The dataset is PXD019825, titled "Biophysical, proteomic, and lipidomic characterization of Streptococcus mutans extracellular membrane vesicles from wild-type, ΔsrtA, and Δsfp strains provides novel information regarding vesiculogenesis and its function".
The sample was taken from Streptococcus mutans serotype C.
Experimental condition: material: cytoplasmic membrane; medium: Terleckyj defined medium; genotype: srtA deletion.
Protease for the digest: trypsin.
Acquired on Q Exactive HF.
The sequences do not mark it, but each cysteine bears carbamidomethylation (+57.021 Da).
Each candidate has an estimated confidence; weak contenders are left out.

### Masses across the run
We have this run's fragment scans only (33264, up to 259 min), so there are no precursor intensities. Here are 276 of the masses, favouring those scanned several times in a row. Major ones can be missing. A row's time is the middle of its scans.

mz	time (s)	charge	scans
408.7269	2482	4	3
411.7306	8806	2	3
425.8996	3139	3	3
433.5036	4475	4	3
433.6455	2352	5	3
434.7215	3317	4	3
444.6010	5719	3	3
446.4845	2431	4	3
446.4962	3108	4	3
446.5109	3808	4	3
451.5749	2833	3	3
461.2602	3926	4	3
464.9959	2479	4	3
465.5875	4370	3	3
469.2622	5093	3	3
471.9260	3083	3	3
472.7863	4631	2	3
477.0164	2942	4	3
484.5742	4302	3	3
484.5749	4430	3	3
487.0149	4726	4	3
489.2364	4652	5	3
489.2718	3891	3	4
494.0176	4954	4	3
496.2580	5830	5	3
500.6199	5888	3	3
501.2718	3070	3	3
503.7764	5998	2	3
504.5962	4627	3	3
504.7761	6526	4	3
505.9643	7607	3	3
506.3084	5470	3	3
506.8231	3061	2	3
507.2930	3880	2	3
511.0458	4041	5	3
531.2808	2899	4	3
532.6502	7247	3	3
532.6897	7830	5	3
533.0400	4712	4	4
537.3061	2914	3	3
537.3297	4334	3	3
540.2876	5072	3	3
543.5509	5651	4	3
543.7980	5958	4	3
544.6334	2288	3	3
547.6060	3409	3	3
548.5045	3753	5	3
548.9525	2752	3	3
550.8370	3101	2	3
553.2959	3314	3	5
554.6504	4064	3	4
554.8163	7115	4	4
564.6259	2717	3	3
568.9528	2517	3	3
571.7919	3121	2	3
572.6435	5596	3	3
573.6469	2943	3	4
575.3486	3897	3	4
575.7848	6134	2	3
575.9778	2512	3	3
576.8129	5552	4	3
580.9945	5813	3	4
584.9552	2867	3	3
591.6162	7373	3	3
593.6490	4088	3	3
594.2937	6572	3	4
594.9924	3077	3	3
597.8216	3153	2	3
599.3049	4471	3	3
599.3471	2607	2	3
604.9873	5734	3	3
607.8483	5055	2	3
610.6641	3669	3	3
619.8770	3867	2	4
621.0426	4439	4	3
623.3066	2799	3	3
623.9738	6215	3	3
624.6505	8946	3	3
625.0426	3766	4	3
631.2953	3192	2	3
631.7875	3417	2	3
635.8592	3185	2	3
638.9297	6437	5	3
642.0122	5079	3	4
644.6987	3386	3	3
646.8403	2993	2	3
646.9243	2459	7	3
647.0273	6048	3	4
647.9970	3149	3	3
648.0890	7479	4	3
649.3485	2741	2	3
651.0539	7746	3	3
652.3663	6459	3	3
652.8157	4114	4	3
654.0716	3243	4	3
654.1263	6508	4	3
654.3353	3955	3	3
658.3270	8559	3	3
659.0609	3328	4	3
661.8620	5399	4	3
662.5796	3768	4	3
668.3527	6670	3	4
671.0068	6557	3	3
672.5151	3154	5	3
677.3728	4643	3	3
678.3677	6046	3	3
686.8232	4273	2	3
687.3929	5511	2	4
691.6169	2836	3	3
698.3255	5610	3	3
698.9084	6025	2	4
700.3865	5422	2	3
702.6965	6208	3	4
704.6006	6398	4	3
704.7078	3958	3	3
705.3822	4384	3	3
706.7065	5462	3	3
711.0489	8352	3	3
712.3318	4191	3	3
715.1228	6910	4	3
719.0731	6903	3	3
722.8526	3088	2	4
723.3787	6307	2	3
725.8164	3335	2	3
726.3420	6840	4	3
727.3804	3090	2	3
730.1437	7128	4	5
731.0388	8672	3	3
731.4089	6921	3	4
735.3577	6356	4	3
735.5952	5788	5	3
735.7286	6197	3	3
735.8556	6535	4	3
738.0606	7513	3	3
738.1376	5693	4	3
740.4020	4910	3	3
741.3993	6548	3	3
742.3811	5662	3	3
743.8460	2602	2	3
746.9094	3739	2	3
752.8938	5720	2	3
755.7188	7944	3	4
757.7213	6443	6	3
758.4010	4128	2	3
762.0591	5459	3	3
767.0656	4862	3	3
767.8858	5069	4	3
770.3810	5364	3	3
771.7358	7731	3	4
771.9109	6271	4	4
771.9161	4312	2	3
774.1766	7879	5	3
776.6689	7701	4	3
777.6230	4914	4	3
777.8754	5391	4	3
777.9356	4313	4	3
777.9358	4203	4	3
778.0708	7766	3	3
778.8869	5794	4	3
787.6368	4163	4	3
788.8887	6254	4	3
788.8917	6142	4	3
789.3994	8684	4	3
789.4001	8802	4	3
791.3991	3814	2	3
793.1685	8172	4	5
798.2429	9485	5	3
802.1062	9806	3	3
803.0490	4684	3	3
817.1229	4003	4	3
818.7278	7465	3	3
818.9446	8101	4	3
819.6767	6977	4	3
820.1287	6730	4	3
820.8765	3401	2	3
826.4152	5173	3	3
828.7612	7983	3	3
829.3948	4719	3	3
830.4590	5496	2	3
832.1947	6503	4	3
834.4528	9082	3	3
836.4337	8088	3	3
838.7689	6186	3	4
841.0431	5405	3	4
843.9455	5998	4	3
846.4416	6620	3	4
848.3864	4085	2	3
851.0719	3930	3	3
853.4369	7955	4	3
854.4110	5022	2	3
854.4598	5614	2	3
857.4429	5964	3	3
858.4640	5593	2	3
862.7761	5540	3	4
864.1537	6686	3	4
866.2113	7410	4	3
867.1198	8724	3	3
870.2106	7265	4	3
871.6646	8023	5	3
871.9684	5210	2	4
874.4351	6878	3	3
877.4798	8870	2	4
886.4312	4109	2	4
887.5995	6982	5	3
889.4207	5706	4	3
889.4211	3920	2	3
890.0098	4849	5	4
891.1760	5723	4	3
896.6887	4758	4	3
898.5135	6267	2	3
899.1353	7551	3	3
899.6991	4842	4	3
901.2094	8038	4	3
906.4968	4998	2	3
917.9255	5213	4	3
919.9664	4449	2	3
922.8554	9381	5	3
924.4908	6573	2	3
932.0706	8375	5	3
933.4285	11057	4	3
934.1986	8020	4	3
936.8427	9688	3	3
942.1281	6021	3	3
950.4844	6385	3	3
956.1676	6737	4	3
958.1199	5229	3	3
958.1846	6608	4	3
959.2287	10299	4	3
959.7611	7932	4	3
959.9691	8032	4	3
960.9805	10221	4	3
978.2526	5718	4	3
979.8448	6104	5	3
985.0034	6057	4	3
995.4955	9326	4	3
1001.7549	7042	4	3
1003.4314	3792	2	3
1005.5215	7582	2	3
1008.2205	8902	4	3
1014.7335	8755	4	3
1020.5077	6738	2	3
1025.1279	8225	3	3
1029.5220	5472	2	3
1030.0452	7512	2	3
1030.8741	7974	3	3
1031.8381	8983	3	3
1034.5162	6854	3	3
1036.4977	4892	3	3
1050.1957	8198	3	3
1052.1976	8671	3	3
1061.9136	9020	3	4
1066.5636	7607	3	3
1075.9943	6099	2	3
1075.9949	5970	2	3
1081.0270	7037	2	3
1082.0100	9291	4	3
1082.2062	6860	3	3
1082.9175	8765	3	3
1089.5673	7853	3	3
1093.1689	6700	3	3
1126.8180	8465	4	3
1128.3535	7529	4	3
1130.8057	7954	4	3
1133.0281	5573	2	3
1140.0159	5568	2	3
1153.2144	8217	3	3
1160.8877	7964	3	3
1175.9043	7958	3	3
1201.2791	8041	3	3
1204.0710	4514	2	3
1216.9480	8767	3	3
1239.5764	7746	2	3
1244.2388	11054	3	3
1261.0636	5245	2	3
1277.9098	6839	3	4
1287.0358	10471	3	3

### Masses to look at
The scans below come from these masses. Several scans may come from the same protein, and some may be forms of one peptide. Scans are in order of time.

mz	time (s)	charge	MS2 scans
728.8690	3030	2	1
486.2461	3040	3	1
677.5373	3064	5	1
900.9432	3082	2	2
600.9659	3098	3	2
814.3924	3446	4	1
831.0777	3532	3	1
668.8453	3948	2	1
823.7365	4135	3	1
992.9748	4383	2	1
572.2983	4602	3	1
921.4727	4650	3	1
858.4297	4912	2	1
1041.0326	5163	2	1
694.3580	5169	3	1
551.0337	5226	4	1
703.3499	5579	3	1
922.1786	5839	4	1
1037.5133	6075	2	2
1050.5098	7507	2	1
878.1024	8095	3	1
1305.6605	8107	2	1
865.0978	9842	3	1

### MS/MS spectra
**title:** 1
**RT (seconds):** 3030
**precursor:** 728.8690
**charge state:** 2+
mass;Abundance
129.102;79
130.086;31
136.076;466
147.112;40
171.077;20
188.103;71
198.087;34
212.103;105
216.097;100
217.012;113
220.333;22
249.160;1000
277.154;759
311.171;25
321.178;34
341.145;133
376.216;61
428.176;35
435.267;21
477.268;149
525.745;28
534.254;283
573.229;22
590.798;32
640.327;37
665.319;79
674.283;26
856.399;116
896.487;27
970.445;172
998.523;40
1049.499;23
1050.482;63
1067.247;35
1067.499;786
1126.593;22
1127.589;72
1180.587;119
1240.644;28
Interpretation: YLLPNESYTTQK
Confidence: firm, 99%
Protein: Dextranase (dexA, Q54443)
Peak identities: y1 at 147.112 | y3 at 376.216 | y4 at 477.268 | y5 at 640.327 | y7 at 856.399 | y8 at 970.445 | y9 at 1067.499 | y9^2 at 534.254 | y10 at 1180.587 | y10^2 at 590.798 | b2 at 277.154 | y1-H2O at 129.102 | y1-NH3 at 130.086 | y9-H2O at 1049.499 | y9-NH3 at 1050.482 | y9-NH3^2 at 525.745 | a2 at 249.160 | int. PN at 212.103 | int. PNE at 341.145 | int. PNES at 428.176 | immonium Y at 136.076

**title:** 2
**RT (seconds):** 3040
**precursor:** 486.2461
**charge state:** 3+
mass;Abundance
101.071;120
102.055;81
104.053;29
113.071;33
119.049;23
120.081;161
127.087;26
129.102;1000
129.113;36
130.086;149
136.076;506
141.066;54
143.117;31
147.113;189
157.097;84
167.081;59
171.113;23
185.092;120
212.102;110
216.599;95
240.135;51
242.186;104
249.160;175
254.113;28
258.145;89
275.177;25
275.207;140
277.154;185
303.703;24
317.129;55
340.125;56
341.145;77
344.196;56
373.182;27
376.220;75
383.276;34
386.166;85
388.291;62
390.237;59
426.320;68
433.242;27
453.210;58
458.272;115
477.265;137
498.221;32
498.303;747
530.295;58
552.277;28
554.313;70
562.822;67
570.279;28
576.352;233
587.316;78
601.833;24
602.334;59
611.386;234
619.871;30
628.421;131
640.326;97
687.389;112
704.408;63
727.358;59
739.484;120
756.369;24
Same neutral mass as scan 1, in a different charge state and at about the same time. Shared peaks include that scan's b2, y1, y3, y4 and y5.
Interpretation: YLLPNESYTTQK
Confidence: good, 90%
Protein: Dextranase (dexA, Q54443)
Peak identities: y1 at 147.113 | y3 at 376.220 | y4 at 477.265 | y5 at 640.326 | y6 at 727.358 | b2 at 277.154 | b3 at 390.237 | y1-H2O at 129.102 | y1-NH3 at 130.086 | y2-NH3 at 258.145 | a2 at 249.160 | int. PNE at 341.145 | immonium Q at 101.071 | immonium E at 102.055 | immonium Y at 136.076
Likely co-fragmented peptide: RLLDIKPSSNLQGMIKK (4+), giving y2 at 275.207 | b3 at 383.276 | y3 at 388.291 | b4 at 498.303 | y5 at 576.352 | b5 at 611.386 | y6 at 704.408 | b6 at 739.484

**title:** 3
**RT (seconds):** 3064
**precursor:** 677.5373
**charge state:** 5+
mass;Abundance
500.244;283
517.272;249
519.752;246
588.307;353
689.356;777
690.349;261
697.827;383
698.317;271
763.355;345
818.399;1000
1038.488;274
Interpretation: KLSNNSHQEPMQMVSAANKEGAVLETAQNQK selected as M+1
Confidence: tentative, 55%
Protein: a variant or close relative of Dextranase (dexA, Q54443), if the peptide is right
Peak identities: y4 at 517.272 | y5 at 588.307 | y6 at 689.356 | y7 at 818.399 | b9 at 1038.488 | b9^2 at 519.752 | b12^2 at 697.827 | y4-NH3 at 500.244

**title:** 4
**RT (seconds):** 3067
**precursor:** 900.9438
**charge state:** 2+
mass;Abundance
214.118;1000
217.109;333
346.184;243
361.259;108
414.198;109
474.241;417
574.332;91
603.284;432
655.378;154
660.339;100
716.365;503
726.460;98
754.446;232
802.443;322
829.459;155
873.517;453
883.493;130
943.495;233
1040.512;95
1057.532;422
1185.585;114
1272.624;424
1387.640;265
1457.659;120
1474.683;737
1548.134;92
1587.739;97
Interpretation: VNISDSQNNILEQGNR
Confidence: firm, 99%
Protein: Dextranase (dexA, Q54443)
Peak identities: y3 at 346.184 | y4 at 474.241 | y5 at 603.284 | y6 at 716.365 | y7 at 829.459 | y8 at 943.495 | y9 at 1057.532 | y10 at 1185.585 | y11 at 1272.624 | y12 at 1387.640 | y13 at 1474.683 | b2 at 214.118 | y9-NH3 at 1040.512 | y13-NH3 at 1457.659

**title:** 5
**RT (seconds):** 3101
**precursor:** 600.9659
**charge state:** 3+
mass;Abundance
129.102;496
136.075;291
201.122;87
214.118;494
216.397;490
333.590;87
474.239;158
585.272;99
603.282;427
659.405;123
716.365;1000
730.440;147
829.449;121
Same neutral mass as scan 4, in a different charge state. Recurring here: scan 4's b2, y4, y5, y6 and y7.
Interpretation: VNISDSQNNILEQGNR
Confidence: good, 90%
Protein: Dextranase (dexA, Q54443)
Peak identities: y4 at 474.239 | y5 at 603.282 | y6 at 716.365 | y7 at 829.449 | b2 at 214.118 | y5-H2O at 585.272 | int. IS at 201.122

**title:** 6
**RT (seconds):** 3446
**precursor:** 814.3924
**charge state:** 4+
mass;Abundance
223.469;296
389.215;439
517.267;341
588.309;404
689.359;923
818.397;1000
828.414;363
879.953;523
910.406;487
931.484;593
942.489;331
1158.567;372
Interpretation: LSNNSHQEPMQMVSAANKEGAVLETAQNQK
Confidence: good, 90%
Protein: a variant or close relative of Dextranase (dexA, Q54443)
Peak identities: y3 at 389.215 | y4 at 517.267 | y5 at 588.309 | y6 at 689.359 | y7 at 818.397 | y8 at 931.484 | y17^2 at 879.953 | b8 at 910.406

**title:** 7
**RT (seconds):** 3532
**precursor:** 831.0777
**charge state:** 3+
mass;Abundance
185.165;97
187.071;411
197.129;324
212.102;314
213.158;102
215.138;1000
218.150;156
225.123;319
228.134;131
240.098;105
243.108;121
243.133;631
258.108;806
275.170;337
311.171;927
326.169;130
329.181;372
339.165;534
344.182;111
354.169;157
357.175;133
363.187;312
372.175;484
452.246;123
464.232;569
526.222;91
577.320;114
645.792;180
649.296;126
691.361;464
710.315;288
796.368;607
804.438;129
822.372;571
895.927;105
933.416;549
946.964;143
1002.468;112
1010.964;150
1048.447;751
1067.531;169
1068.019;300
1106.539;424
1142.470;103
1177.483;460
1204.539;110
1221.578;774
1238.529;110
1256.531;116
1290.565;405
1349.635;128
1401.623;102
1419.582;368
Interpretation: EGAVLETAQNQKN[+0.9840]GNMINLTTDK selected as M+1
Confidence: good, 85%
Protein: a variant or close relative of Dextranase (dexA, Q54443)
Peak identities: y3 at 363.187 | y4 at 464.232 | y5 at 577.320 | y6 at 691.361 | y7 at 804.438 | y10 at 1106.539 | y11 at 1221.578 | y16^2 at 895.927 | y18^2 at 1010.964 | y19^2 at 1067.531 | b2 at 187.071 | b3 at 258.108 | b4 at 357.175 | y11-NH3 at 1204.539 | y18-NH3^2 at 1002.468 | b3-H2O at 240.098 | b4-H2O at 339.165 | b5-H2O at 452.246 | a4 at 329.181 | int. GAV at 228.134 | int. LET-H2O at 326.169 | int. LET at 344.182

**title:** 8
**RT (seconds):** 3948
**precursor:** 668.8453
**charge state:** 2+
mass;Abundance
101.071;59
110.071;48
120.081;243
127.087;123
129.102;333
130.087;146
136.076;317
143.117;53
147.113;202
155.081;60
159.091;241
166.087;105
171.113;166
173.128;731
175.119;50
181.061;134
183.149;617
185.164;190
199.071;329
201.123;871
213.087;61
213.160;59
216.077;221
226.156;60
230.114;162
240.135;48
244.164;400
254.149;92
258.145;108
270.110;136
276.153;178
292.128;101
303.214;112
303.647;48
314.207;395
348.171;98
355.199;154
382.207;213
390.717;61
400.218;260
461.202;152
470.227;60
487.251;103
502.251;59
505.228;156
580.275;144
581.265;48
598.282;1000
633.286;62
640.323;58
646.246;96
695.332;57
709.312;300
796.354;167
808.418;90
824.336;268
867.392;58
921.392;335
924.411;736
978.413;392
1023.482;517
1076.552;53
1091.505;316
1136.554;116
Interpretation: SLIVGAYMEEPK
Confidence: firm, 99%
Protein: Dextranase (dexA, Q54443)
Peak identities: y1 at 147.113 | y2 at 244.164 | y4 at 502.251 | y5 at 633.286 | y6 at 796.354 | y7 at 867.392 | y8 at 924.411 | y9 at 1023.482 | y10 at 1136.554 | b2 at 201.123 | b3 at 314.207 | y1-H2O at 129.102 | y1-NH3 at 130.087 | y2-H2O at 226.156 | y3-H2O at 355.199 | a2 at 173.128 | int. GAY at 292.128 | immonium Y at 136.076

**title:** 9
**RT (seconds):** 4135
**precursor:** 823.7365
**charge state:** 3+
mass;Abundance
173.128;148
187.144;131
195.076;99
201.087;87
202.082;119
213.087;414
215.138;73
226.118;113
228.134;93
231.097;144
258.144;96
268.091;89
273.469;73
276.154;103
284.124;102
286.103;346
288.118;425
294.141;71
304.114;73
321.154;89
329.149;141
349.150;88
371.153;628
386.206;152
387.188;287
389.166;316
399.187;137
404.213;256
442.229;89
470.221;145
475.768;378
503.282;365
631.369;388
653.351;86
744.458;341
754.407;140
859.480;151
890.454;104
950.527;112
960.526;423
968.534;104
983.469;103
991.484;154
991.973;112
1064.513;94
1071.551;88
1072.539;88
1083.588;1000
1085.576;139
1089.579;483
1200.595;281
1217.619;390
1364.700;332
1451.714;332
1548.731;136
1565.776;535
Interpretation: SAETVDSTINSFQETDLKVQEK
Confidence: firm, 99%
Protein: Dextranase (dexA, Q54443)
Peak identities: y2 at 276.154 | y3 at 404.213 | y4 at 503.282 | y5 at 631.369 | y6 at 744.458 | y7 at 859.480 | y8 at 960.526 | y9 at 1089.579 | y10 at 1217.619 | y11 at 1364.700 | y12 at 1451.714 | y13 at 1565.776 | y15^2 at 890.454 | y17^2 at 991.484 | b3 at 288.118 | b4 at 389.166 | y2-H2O at 258.144 | y3-H2O at 386.206 | y3-NH3 at 387.188 | y9-H2O at 1071.551 | y9-NH3 at 1072.539 | y10-NH3 at 1200.595 | y13-NH3 at 1548.731 | b4-H2O at 371.153 | b5-H2O at 470.221 | int. TI-CO at 187.144 | int. AE at 201.087 | int. NS at 202.082 | int. ET-H2O at 213.087 | int. TI at 215.138 | int. IN at 228.134 | int. ET at 231.097 | int. DST-H2O at 286.103 | int. DST at 304.114 | int. NSF at 349.150

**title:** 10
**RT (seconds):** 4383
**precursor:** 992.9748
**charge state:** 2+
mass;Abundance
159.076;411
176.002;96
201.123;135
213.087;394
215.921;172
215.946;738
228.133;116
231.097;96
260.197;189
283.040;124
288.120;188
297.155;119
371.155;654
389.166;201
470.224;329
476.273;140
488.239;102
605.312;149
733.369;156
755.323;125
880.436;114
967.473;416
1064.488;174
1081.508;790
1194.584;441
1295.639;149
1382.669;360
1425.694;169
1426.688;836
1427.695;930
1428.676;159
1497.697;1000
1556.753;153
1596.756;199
Compared with scan 9, the neutral mass is about 484.25 Da lighter. The peaks in common include that scan's b3 and b4. Shifted by that mass: that scan's y8 to 476.273 (y4 here), y9 to 605.312 (y5 here), y10 to 733.369 (y6 here), y11 to 880.436 (y7 here), y12 to 967.473 (y8 here).
Interpretation: SAETVDSTINSFQETDLK
Confidence: firm, 99%
Protein: Dextranase (dexA, Q54443)
Peak identities: y2 at 260.197 | y4 at 476.273 | y5 at 605.312 | y6 at 733.369 | y7 at 880.436 | y8 at 967.473 | y9 at 1081.508 | y10 at 1194.584 | y11 at 1295.639 | y12 at 1382.669 | y13 at 1497.697 | y14 at 1596.756 | b2 at 159.076 | b3 at 288.120 | b4 at 389.166 | b5 at 488.239 | y9-NH3 at 1064.488 | b4-H2O at 371.155 | b5-H2O at 470.224 | int. TV at 201.123 | int. ET-H2O at 213.087 | int. IN at 228.133 | int. ET at 231.097

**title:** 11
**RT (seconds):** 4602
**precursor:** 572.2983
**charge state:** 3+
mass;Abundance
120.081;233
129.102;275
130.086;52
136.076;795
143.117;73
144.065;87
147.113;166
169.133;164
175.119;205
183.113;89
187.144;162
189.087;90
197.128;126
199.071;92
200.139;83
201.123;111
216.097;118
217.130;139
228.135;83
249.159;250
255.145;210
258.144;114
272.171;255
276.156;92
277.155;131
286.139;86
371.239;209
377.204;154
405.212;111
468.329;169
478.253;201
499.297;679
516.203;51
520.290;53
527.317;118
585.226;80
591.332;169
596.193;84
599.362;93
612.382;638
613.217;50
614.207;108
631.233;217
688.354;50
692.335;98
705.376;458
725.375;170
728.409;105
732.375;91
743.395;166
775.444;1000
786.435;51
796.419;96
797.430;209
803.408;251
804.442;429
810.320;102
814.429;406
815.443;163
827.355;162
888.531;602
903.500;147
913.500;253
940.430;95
Interpretation: TNENGDPVLYIQVPR
Confidence: firm, 99%
Protein: Dextranase (dexA, Q54443)
Peak identities: y1 at 175.119 | y2 at 272.171 | y3 at 371.239 | y4 at 499.297 | y5 at 612.382 | y6 at 775.444 | y7 at 888.531 | b2 at 216.097 | b5 at 516.203 | b6 at 631.233 | b8 at 827.355 | b9 at 940.430 | y2-NH3 at 255.145 | y10-H2O^2 at 591.332 | b2-NH3 at 199.071 | b6-H2O at 613.217 | b6-NH3 at 614.207 | b8-NH3 at 810.320 | int. PV-CO at 169.133 | int. PV at 197.128 | int. QV-CO at 200.139 | int. QV at 228.135 | int. LY-CO at 249.159 | int. LY at 277.155 | int. YIQ at 405.212 | immonium Y at 136.076
Likely co-fragmented peptide: KLDGIESAVVNLTTEK (3+), giving y1 at 147.113 | y2 at 276.156 | y3 at 377.204 | y4 at 478.253 | b5 at 527.317 | y6 at 705.376 | b7 at 743.395 | y7 at 804.442 | b8 at 814.429 | b9 at 913.500

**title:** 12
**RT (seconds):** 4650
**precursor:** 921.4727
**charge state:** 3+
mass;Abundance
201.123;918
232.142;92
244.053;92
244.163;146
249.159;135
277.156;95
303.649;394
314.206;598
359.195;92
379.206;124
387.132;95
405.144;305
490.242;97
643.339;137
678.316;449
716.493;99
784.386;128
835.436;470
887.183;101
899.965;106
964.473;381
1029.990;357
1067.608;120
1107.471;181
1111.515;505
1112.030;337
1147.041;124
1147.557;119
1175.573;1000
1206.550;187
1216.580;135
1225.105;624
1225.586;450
Interpretation: SLIVGAYMEEPKFDDNRVPLNGAAR
Confidence: good, 90%
Protein: Dextranase (dexA, Q54443)
Peak identities: y10 at 1067.608 | y16^2 at 899.965 | y18^2 at 1029.990 | y19^2 at 1111.515 | y20^2 at 1147.041 | y21^2 at 1175.573 | y22^2 at 1225.105 | b2 at 201.123 | b3 at 314.206 | b8 at 835.436 | b9 at 964.473 | y22-NH3^2 at 1216.580

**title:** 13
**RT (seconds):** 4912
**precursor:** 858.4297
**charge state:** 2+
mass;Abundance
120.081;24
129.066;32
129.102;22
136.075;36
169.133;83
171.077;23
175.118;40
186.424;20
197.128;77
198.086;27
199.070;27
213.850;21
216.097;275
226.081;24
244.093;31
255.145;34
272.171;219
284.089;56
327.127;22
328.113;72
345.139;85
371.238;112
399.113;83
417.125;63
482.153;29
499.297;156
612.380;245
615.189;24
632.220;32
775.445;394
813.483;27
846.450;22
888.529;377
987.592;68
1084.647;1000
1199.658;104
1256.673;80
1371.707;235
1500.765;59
Against scan 11, the neutral mass is about 0.97 Da heavier. Recurring here: that scan's b2, y1, y2, y3, y4, y5, y6 and y7. Moved by the same mass: that scan's b6 to 632.220.
Interpretation: TNEN[+0.9840]GDPVLYIQVPR
Confidence: good, 95%
Protein: Dextranase (dexA, Q54443)
Peak identities: y1 at 175.118 | y2 at 272.171 | y3 at 371.238 | y4 at 499.297 | y5 at 612.380 | y6 at 775.445 | y7 at 888.529 | y8 at 987.592 | y9 at 1084.647 | y13 at 1500.765 | b2 at 216.097 | b3 at 345.139 | b6 at 632.220 | y2-NH3 at 255.145 | b2-H2O at 198.086 | b2-NH3 at 199.070 | b3-H2O at 327.127 | b3-NH3 at 328.113 | b6-NH3 at 615.189 | int. PV-CO at 169.133 | int. PV at 197.128 | int. NE-H2O at 226.081 | int. NE at 244.093 | int. EN[+0.9840]GD at 417.125 | immonium Y at 136.075

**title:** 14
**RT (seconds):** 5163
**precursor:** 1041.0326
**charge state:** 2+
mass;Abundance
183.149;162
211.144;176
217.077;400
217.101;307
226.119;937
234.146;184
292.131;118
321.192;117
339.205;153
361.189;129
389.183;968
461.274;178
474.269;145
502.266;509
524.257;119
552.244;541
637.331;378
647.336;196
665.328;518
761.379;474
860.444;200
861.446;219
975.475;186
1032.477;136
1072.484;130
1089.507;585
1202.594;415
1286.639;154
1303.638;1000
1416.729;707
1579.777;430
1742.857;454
Interpretation: LPQYYLTLNDVNGENISK
Confidence: firm, 99%
Protein: Dextranase (dexA, Q54443)
Peak identities: y2 at 234.146 | y4 at 461.274 | y6 at 647.336 | y7 at 761.379 | y8 at 860.444 | y9 at 975.475 | y10 at 1089.507 | y11 at 1202.594 | y12 at 1303.638 | y13 at 1416.729 | y14 at 1579.777 | y15 at 1742.857 | b2 at 211.144 | b3 at 339.205 | b4 at 502.266 | b5 at 665.328 | y10-NH3 at 1072.484 | y12-NH3 at 1286.639 | b3-H2O at 321.192 | b7-H2O at 861.446 | a2 at 183.149 | a4 at 474.269 | a5 at 637.331 | int. PQ at 226.119 | int. QY at 292.131 | int. PQY at 389.183 | int. PQYY at 552.244

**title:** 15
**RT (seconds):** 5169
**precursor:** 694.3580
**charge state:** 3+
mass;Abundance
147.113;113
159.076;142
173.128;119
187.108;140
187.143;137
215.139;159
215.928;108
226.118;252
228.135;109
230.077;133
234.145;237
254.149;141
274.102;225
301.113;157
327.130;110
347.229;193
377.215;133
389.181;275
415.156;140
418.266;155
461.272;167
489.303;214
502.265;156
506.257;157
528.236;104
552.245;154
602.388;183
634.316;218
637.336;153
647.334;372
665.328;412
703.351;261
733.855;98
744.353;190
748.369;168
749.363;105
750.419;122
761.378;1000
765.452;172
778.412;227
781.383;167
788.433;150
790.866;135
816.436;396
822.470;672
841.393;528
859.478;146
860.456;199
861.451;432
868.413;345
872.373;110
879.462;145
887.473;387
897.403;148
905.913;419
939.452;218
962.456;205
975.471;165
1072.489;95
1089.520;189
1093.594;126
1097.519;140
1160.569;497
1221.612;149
Same neutral mass as scan 14, in a different charge state and at about the same time. Shared peaks include scan 14's b4, b5, y2, y4, y6, y7, y9 and y10.
Interpretation: LPQYYLTLNDVNGENISK
Confidence: firm, 99%
Protein: Dextranase (dexA, Q54443)
Peak identities: y1 at 147.113 | y2 at 234.145 | y3 at 347.229 | y4 at 461.272 | y6 at 647.334 | y7 at 761.378 | y9 at 975.471 | y10 at 1089.520 | b4 at 502.265 | b5 at 665.328 | b6 at 778.412 | b7 at 879.462 | b10 at 1221.612 | y7-NH3 at 744.353 | y10-NH3 at 1072.489 | b7-H2O at 861.451 | a5 at 637.336 | a6 at 750.419 | int. NGE at 301.113 | int. PQY at 389.181 | int. NGEN at 415.156 | int. PQYY at 552.245
Likely co-fragmented peptide: AVNRDFLATGDVGYLAASIK (3+), giving y4 at 418.266 | y5 at 489.303 | y6 at 602.388 | b6 at 703.351 | y7 at 765.452 | b7 at 816.436 | y8 at 822.470 | b8 at 887.473 | y11 at 1093.594 | b11 at 1160.569

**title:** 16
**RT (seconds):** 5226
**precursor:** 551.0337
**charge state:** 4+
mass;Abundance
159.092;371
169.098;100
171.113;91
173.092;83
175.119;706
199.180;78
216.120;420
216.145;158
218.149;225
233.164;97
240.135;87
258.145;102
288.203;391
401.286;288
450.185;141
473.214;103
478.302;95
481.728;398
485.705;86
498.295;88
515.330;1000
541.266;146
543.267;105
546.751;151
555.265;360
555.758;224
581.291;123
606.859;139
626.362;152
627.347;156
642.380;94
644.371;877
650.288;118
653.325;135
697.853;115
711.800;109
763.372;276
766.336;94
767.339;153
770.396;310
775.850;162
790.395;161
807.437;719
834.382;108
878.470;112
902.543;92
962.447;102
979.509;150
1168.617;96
Interpretation: KNYHYQQFITAYENLLR
Confidence: firm, 99%
Protein: Dextranase (dexA, Q54443)
Peak identities: y1 at 175.119 | y2 at 288.203 | y3 at 401.286 | y4 at 515.330 | y5 at 644.371 | y6 at 807.437 | y7 at 878.470 | y8 at 979.509 | b4 at 543.267 | b6 at 834.382 | b7 at 962.447 | b7^2 at 481.728 | b8^2 at 555.265 | b11^2 at 697.853 | y5-H2O at 626.362 | y5-NH3 at 627.347 | b7-NH3^2 at 473.214 | b8-NH3^2 at 546.751 | b10-H2O^2 at 653.325 | int. TA at 173.092

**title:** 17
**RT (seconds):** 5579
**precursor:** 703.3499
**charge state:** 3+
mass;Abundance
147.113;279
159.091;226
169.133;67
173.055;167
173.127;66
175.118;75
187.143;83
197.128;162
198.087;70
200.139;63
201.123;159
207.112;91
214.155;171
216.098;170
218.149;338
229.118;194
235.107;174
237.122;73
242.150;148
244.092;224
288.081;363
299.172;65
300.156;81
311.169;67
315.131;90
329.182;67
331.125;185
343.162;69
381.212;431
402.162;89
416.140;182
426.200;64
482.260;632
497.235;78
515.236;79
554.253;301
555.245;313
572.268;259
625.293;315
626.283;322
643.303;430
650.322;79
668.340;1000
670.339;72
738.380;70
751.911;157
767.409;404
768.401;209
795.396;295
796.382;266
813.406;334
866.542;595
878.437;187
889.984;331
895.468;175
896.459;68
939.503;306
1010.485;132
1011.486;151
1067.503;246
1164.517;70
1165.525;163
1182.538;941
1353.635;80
Interpretation: QLSQDALGIN[+0.9840]GDQVWTYAK
Confidence: good, 90%
Protein: Dextranase (dexA, Q54443)
Peak identities: y1 at 147.113 | y2 at 218.149 | y3 at 381.212 | y4 at 482.260 | y5 at 668.340 | y6 at 767.409 | y7 at 895.468 | y8 at 1010.485 | y9 at 1067.503 | y10 at 1182.538 | b2 at 242.150 | b3 at 329.182 | b5 at 572.268 | b6 at 643.303 | b8 at 813.406 | y2-H2O at 200.139 | y2-NH3 at 201.123 | y5-H2O at 650.322 | y7-NH3 at 878.437 | y8-NH3^2 at 497.235 | y10-H2O at 1164.517 | y10-NH3 at 1165.525 | b3-H2O at 311.169 | b5-H2O at 554.253 | b5-NH3 at 555.245 | b6-H2O at 625.293 | b6-NH3 at 626.283 | b7-H2O at 738.380 | b8-H2O at 795.396 | b8-NH3 at 796.382 | a2 at 214.155 | int. N[+0.9840]G at 173.055 | int. SQ-H2O at 198.087 | int. YA-CO at 207.112 | int. SQ at 216.098 | int. IN[+0.9840] at 229.118 | int. YA at 235.107 | int. QD at 244.092 | int. N[+0.9840]GD at 288.081 | int. DAL at 300.156 | int. QDA at 315.131 | int. SQD at 331.125 | int. DQV at 343.162 | int. SQDA at 402.162 | int. N[+0.9840]GDQ at 416.140 | immonium W at 159.091 | y8 isotope at 1011.486

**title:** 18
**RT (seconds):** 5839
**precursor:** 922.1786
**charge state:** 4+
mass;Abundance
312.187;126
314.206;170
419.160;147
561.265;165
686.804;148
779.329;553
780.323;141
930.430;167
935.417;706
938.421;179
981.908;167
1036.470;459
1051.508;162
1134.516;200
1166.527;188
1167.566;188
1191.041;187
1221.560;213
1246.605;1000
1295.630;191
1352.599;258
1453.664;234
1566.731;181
Interpretation: NEDGYENNKTPDEQTNLLVTYPLTGVSMAEADR selected as M+1
Confidence: tentative, 50%
Protein: Dextranase (dexA, Q54443), if the peptide is right
Peak identities: y5 at 561.265 | y7 at 779.329 | y9 at 935.417 | y10 at 1036.470 | y12 at 1246.605 | b17^2 at 981.908 | b26^2 at 1453.664 | int. PLT at 312.187 | int. LVT at 314.206

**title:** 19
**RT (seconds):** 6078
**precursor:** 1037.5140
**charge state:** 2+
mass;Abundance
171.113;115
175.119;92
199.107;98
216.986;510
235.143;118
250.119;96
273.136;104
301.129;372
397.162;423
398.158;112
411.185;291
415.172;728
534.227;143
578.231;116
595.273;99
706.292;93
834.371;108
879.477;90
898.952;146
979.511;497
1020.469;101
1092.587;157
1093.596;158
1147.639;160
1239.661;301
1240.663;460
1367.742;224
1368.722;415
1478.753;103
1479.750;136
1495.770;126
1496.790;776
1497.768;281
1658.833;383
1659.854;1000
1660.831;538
Interpretation: NYHYQQFITAYENLLR selected as M+1
Confidence: good, 90%
Protein: Dextranase (dexA, Q54443)
Peak identities: y1 at 175.119 | y8 at 979.511 | y9 at 1092.587 | y10 at 1239.661 | y11 at 1367.742 | y12 at 1495.770 | y13 at 1658.833 | b3 at 415.172 | b4 at 578.231 | b5 at 706.292 | y12-NH3 at 1478.753 | b3-H2O at 397.162 | a2 at 250.119 | y9 isotope at 1093.596 | y10 isotope at 1240.663 | y12-NH3 isotope at 1479.750

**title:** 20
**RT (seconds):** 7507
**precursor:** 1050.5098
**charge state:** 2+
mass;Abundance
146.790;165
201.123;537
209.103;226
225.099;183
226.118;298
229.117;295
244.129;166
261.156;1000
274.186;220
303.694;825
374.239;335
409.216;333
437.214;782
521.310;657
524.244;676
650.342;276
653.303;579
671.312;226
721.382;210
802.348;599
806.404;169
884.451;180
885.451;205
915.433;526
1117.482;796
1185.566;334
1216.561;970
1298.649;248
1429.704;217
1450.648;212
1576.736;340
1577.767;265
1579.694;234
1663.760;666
Interpretation: DIAHSFMLSDVYAEFLNK
Confidence: firm, 99%
Protein: Dextranase (dexA, Q54443)
Peak identities: y2 at 261.156 | y3 at 374.239 | y4 at 521.310 | y5 at 650.342 | y6 at 721.382 | y7 at 884.451 | y10 at 1185.566 | y11 at 1298.649 | y12 at 1429.704 | y13 at 1576.736 | b2 at 229.117 | b4 at 437.214 | b5 at 524.244 | b6 at 671.312 | b7 at 802.348 | b8 at 915.433 | b10 at 1117.482 | b11 at 1216.561 | b13 at 1450.648 | b14 at 1579.694 | y2-NH3 at 244.129 | b6-H2O at 653.303 | a2 at 201.123 | a4 at 409.216 | int. AH at 209.103 | int. HS at 225.099

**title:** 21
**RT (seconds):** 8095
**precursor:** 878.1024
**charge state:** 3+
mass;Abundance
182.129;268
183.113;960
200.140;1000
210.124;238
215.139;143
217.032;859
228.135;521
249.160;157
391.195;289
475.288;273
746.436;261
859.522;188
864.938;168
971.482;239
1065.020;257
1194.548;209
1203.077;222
Interpretation: QVYLTSPDDWLQSSMISLATQVK, carrying a sodium ion in place of a proton (+21.982 Da) at an undetermined site
Confidence: tentative, 40%
Protein: a variant or close relative of Dextranase (dexA, Q54443), if the peptide is right
Peak identities: y4 at 475.288 | y7 at 746.436 | y8 at 859.522 | y15^2 at 864.938 | y19^2 at 1065.020 | y21^2 at 1203.077 | b2 at 228.135 | b3 at 391.195 | b2-H2O at 210.124 | a2 at 200.140 | int. LT at 215.139

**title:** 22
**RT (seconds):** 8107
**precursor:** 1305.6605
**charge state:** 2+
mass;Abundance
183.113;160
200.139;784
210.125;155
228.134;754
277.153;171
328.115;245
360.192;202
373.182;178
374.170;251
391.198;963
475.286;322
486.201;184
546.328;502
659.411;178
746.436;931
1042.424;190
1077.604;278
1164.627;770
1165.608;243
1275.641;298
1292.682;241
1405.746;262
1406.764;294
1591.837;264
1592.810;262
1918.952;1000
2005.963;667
Interpretation: QVYLTSPDDWLQSSMISLATQVK
Confidence: firm, 99%
Protein: a variant or close relative of Dextranase (dexA, Q54443)
Peak identities: y4 at 475.286 | y5 at 546.328 | y6 at 659.411 | y7 at 746.436 | y10 at 1077.604 | y11 at 1164.627 | y12 at 1292.682 | y13 at 1405.746 | y14 at 1591.837 | y17 at 1918.952 | y18 at 2005.963 | b2 at 228.134 | b3 at 391.198 | y12-NH3 at 1275.641 | b2-H2O at 210.125 | b3-H2O at 373.182 | b3-NH3 at 374.170 | a2 at 200.139 | int. YL at 277.153 | int. PDD at 328.115

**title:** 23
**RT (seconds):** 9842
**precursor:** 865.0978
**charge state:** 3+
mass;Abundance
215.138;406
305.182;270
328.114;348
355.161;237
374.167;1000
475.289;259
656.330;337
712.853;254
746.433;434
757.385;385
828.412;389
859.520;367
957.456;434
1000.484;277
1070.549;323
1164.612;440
Relative to scan 22, this peptide measures about 17.03 Da lighter. Shared peaks include that scan's y4, y7 and y11. Moved by the same mass: scan 22's b3 to 374.167.
Interpretation: [-17.0265]-QVYLTSPDDWLQSSMISLATQVK
Confidence: tentative, 60%
Protein: a variant or close relative of Dextranase (dexA, Q54443), if the peptide is right
Peak identities: y4 at 475.289 | y7 at 746.433 | y8 at 859.520 | y11 at 1164.612 | b3 at 374.167 | int. LT at 215.138

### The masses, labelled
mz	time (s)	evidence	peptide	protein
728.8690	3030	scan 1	YLLPNESYTTQK	dexA
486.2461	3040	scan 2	YLLPNESYTTQK	dexA
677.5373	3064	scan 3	KLSNNSHQEPMQMVSAANKEGAVLETAQNQK selected as M+1 (uncertain)	a variant or close relative of dexA, if the peptide is right
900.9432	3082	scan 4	VNISDSQNNILEQGNR	dexA
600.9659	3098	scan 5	VNISDSQNNILEQGNR	dexA
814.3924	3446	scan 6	LSNNSHQEPMQMVSAANKEGAVLETAQNQK	a variant or close relative of dexA
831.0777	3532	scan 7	EGAVLETAQNQKN[+0.9840]GNMINLTTDK selected as M+1	a variant or close relative of dexA
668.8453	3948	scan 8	SLIVGAYMEEPK	dexA
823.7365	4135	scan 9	SAETVDSTINSFQETDLKVQEK	dexA
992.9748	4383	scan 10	SAETVDSTINSFQETDLK	dexA
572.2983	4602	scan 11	TNENGDPVLYIQVPR	dexA
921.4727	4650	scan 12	SLIVGAYMEEPKFDDNRVPLNGAAR	dexA
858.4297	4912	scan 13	TNEN[+0.9840]GDPVLYIQVPR	dexA
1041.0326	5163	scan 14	LPQYYLTLNDVNGENISK	dexA
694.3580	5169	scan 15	LPQYYLTLNDVNGENISK	dexA
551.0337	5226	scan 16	KNYHYQQFITAYENLLR	dexA
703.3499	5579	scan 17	QLSQDALGIN[+0.9840]GDQVWTYAK	dexA
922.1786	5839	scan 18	NEDGYENNKTPDEQTNLLVTYPLTGVSMAEADR selected as M+1 (uncertain)	dexA, if the peptide is right
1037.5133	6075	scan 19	NYHYQQFITAYENLLR selected as M+1	dexA
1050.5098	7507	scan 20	DIAHSFMLSDVYAEFLNK	dexA
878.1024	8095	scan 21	QVYLTSPDDWLQSSMISLATQVK and a sodium ion in place of a proton (+21.982 Da), position not fixed by the fragments (only a guess)	a variant or close relative of dexA, if the peptide is right
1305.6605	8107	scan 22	QVYLTSPDDWLQSSMISLATQVK	a variant or close relative of dexA
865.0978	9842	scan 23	[-17.0265]-QVYLTSPDDWLQSSMISLATQVK (uncertain)	a variant or close relative of dexA, if the peptide is right

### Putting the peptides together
- Scans 1, 2, 4, 5, 6, 7, 8, 9, 10, 11, 12, 13, 14, 15, 16, 17, 19, 20 and 22: 15 peptides of Dextranase (dexA, Q54443) or of its close relatives. Scans 3, 18, 21 and 23 may belong here too.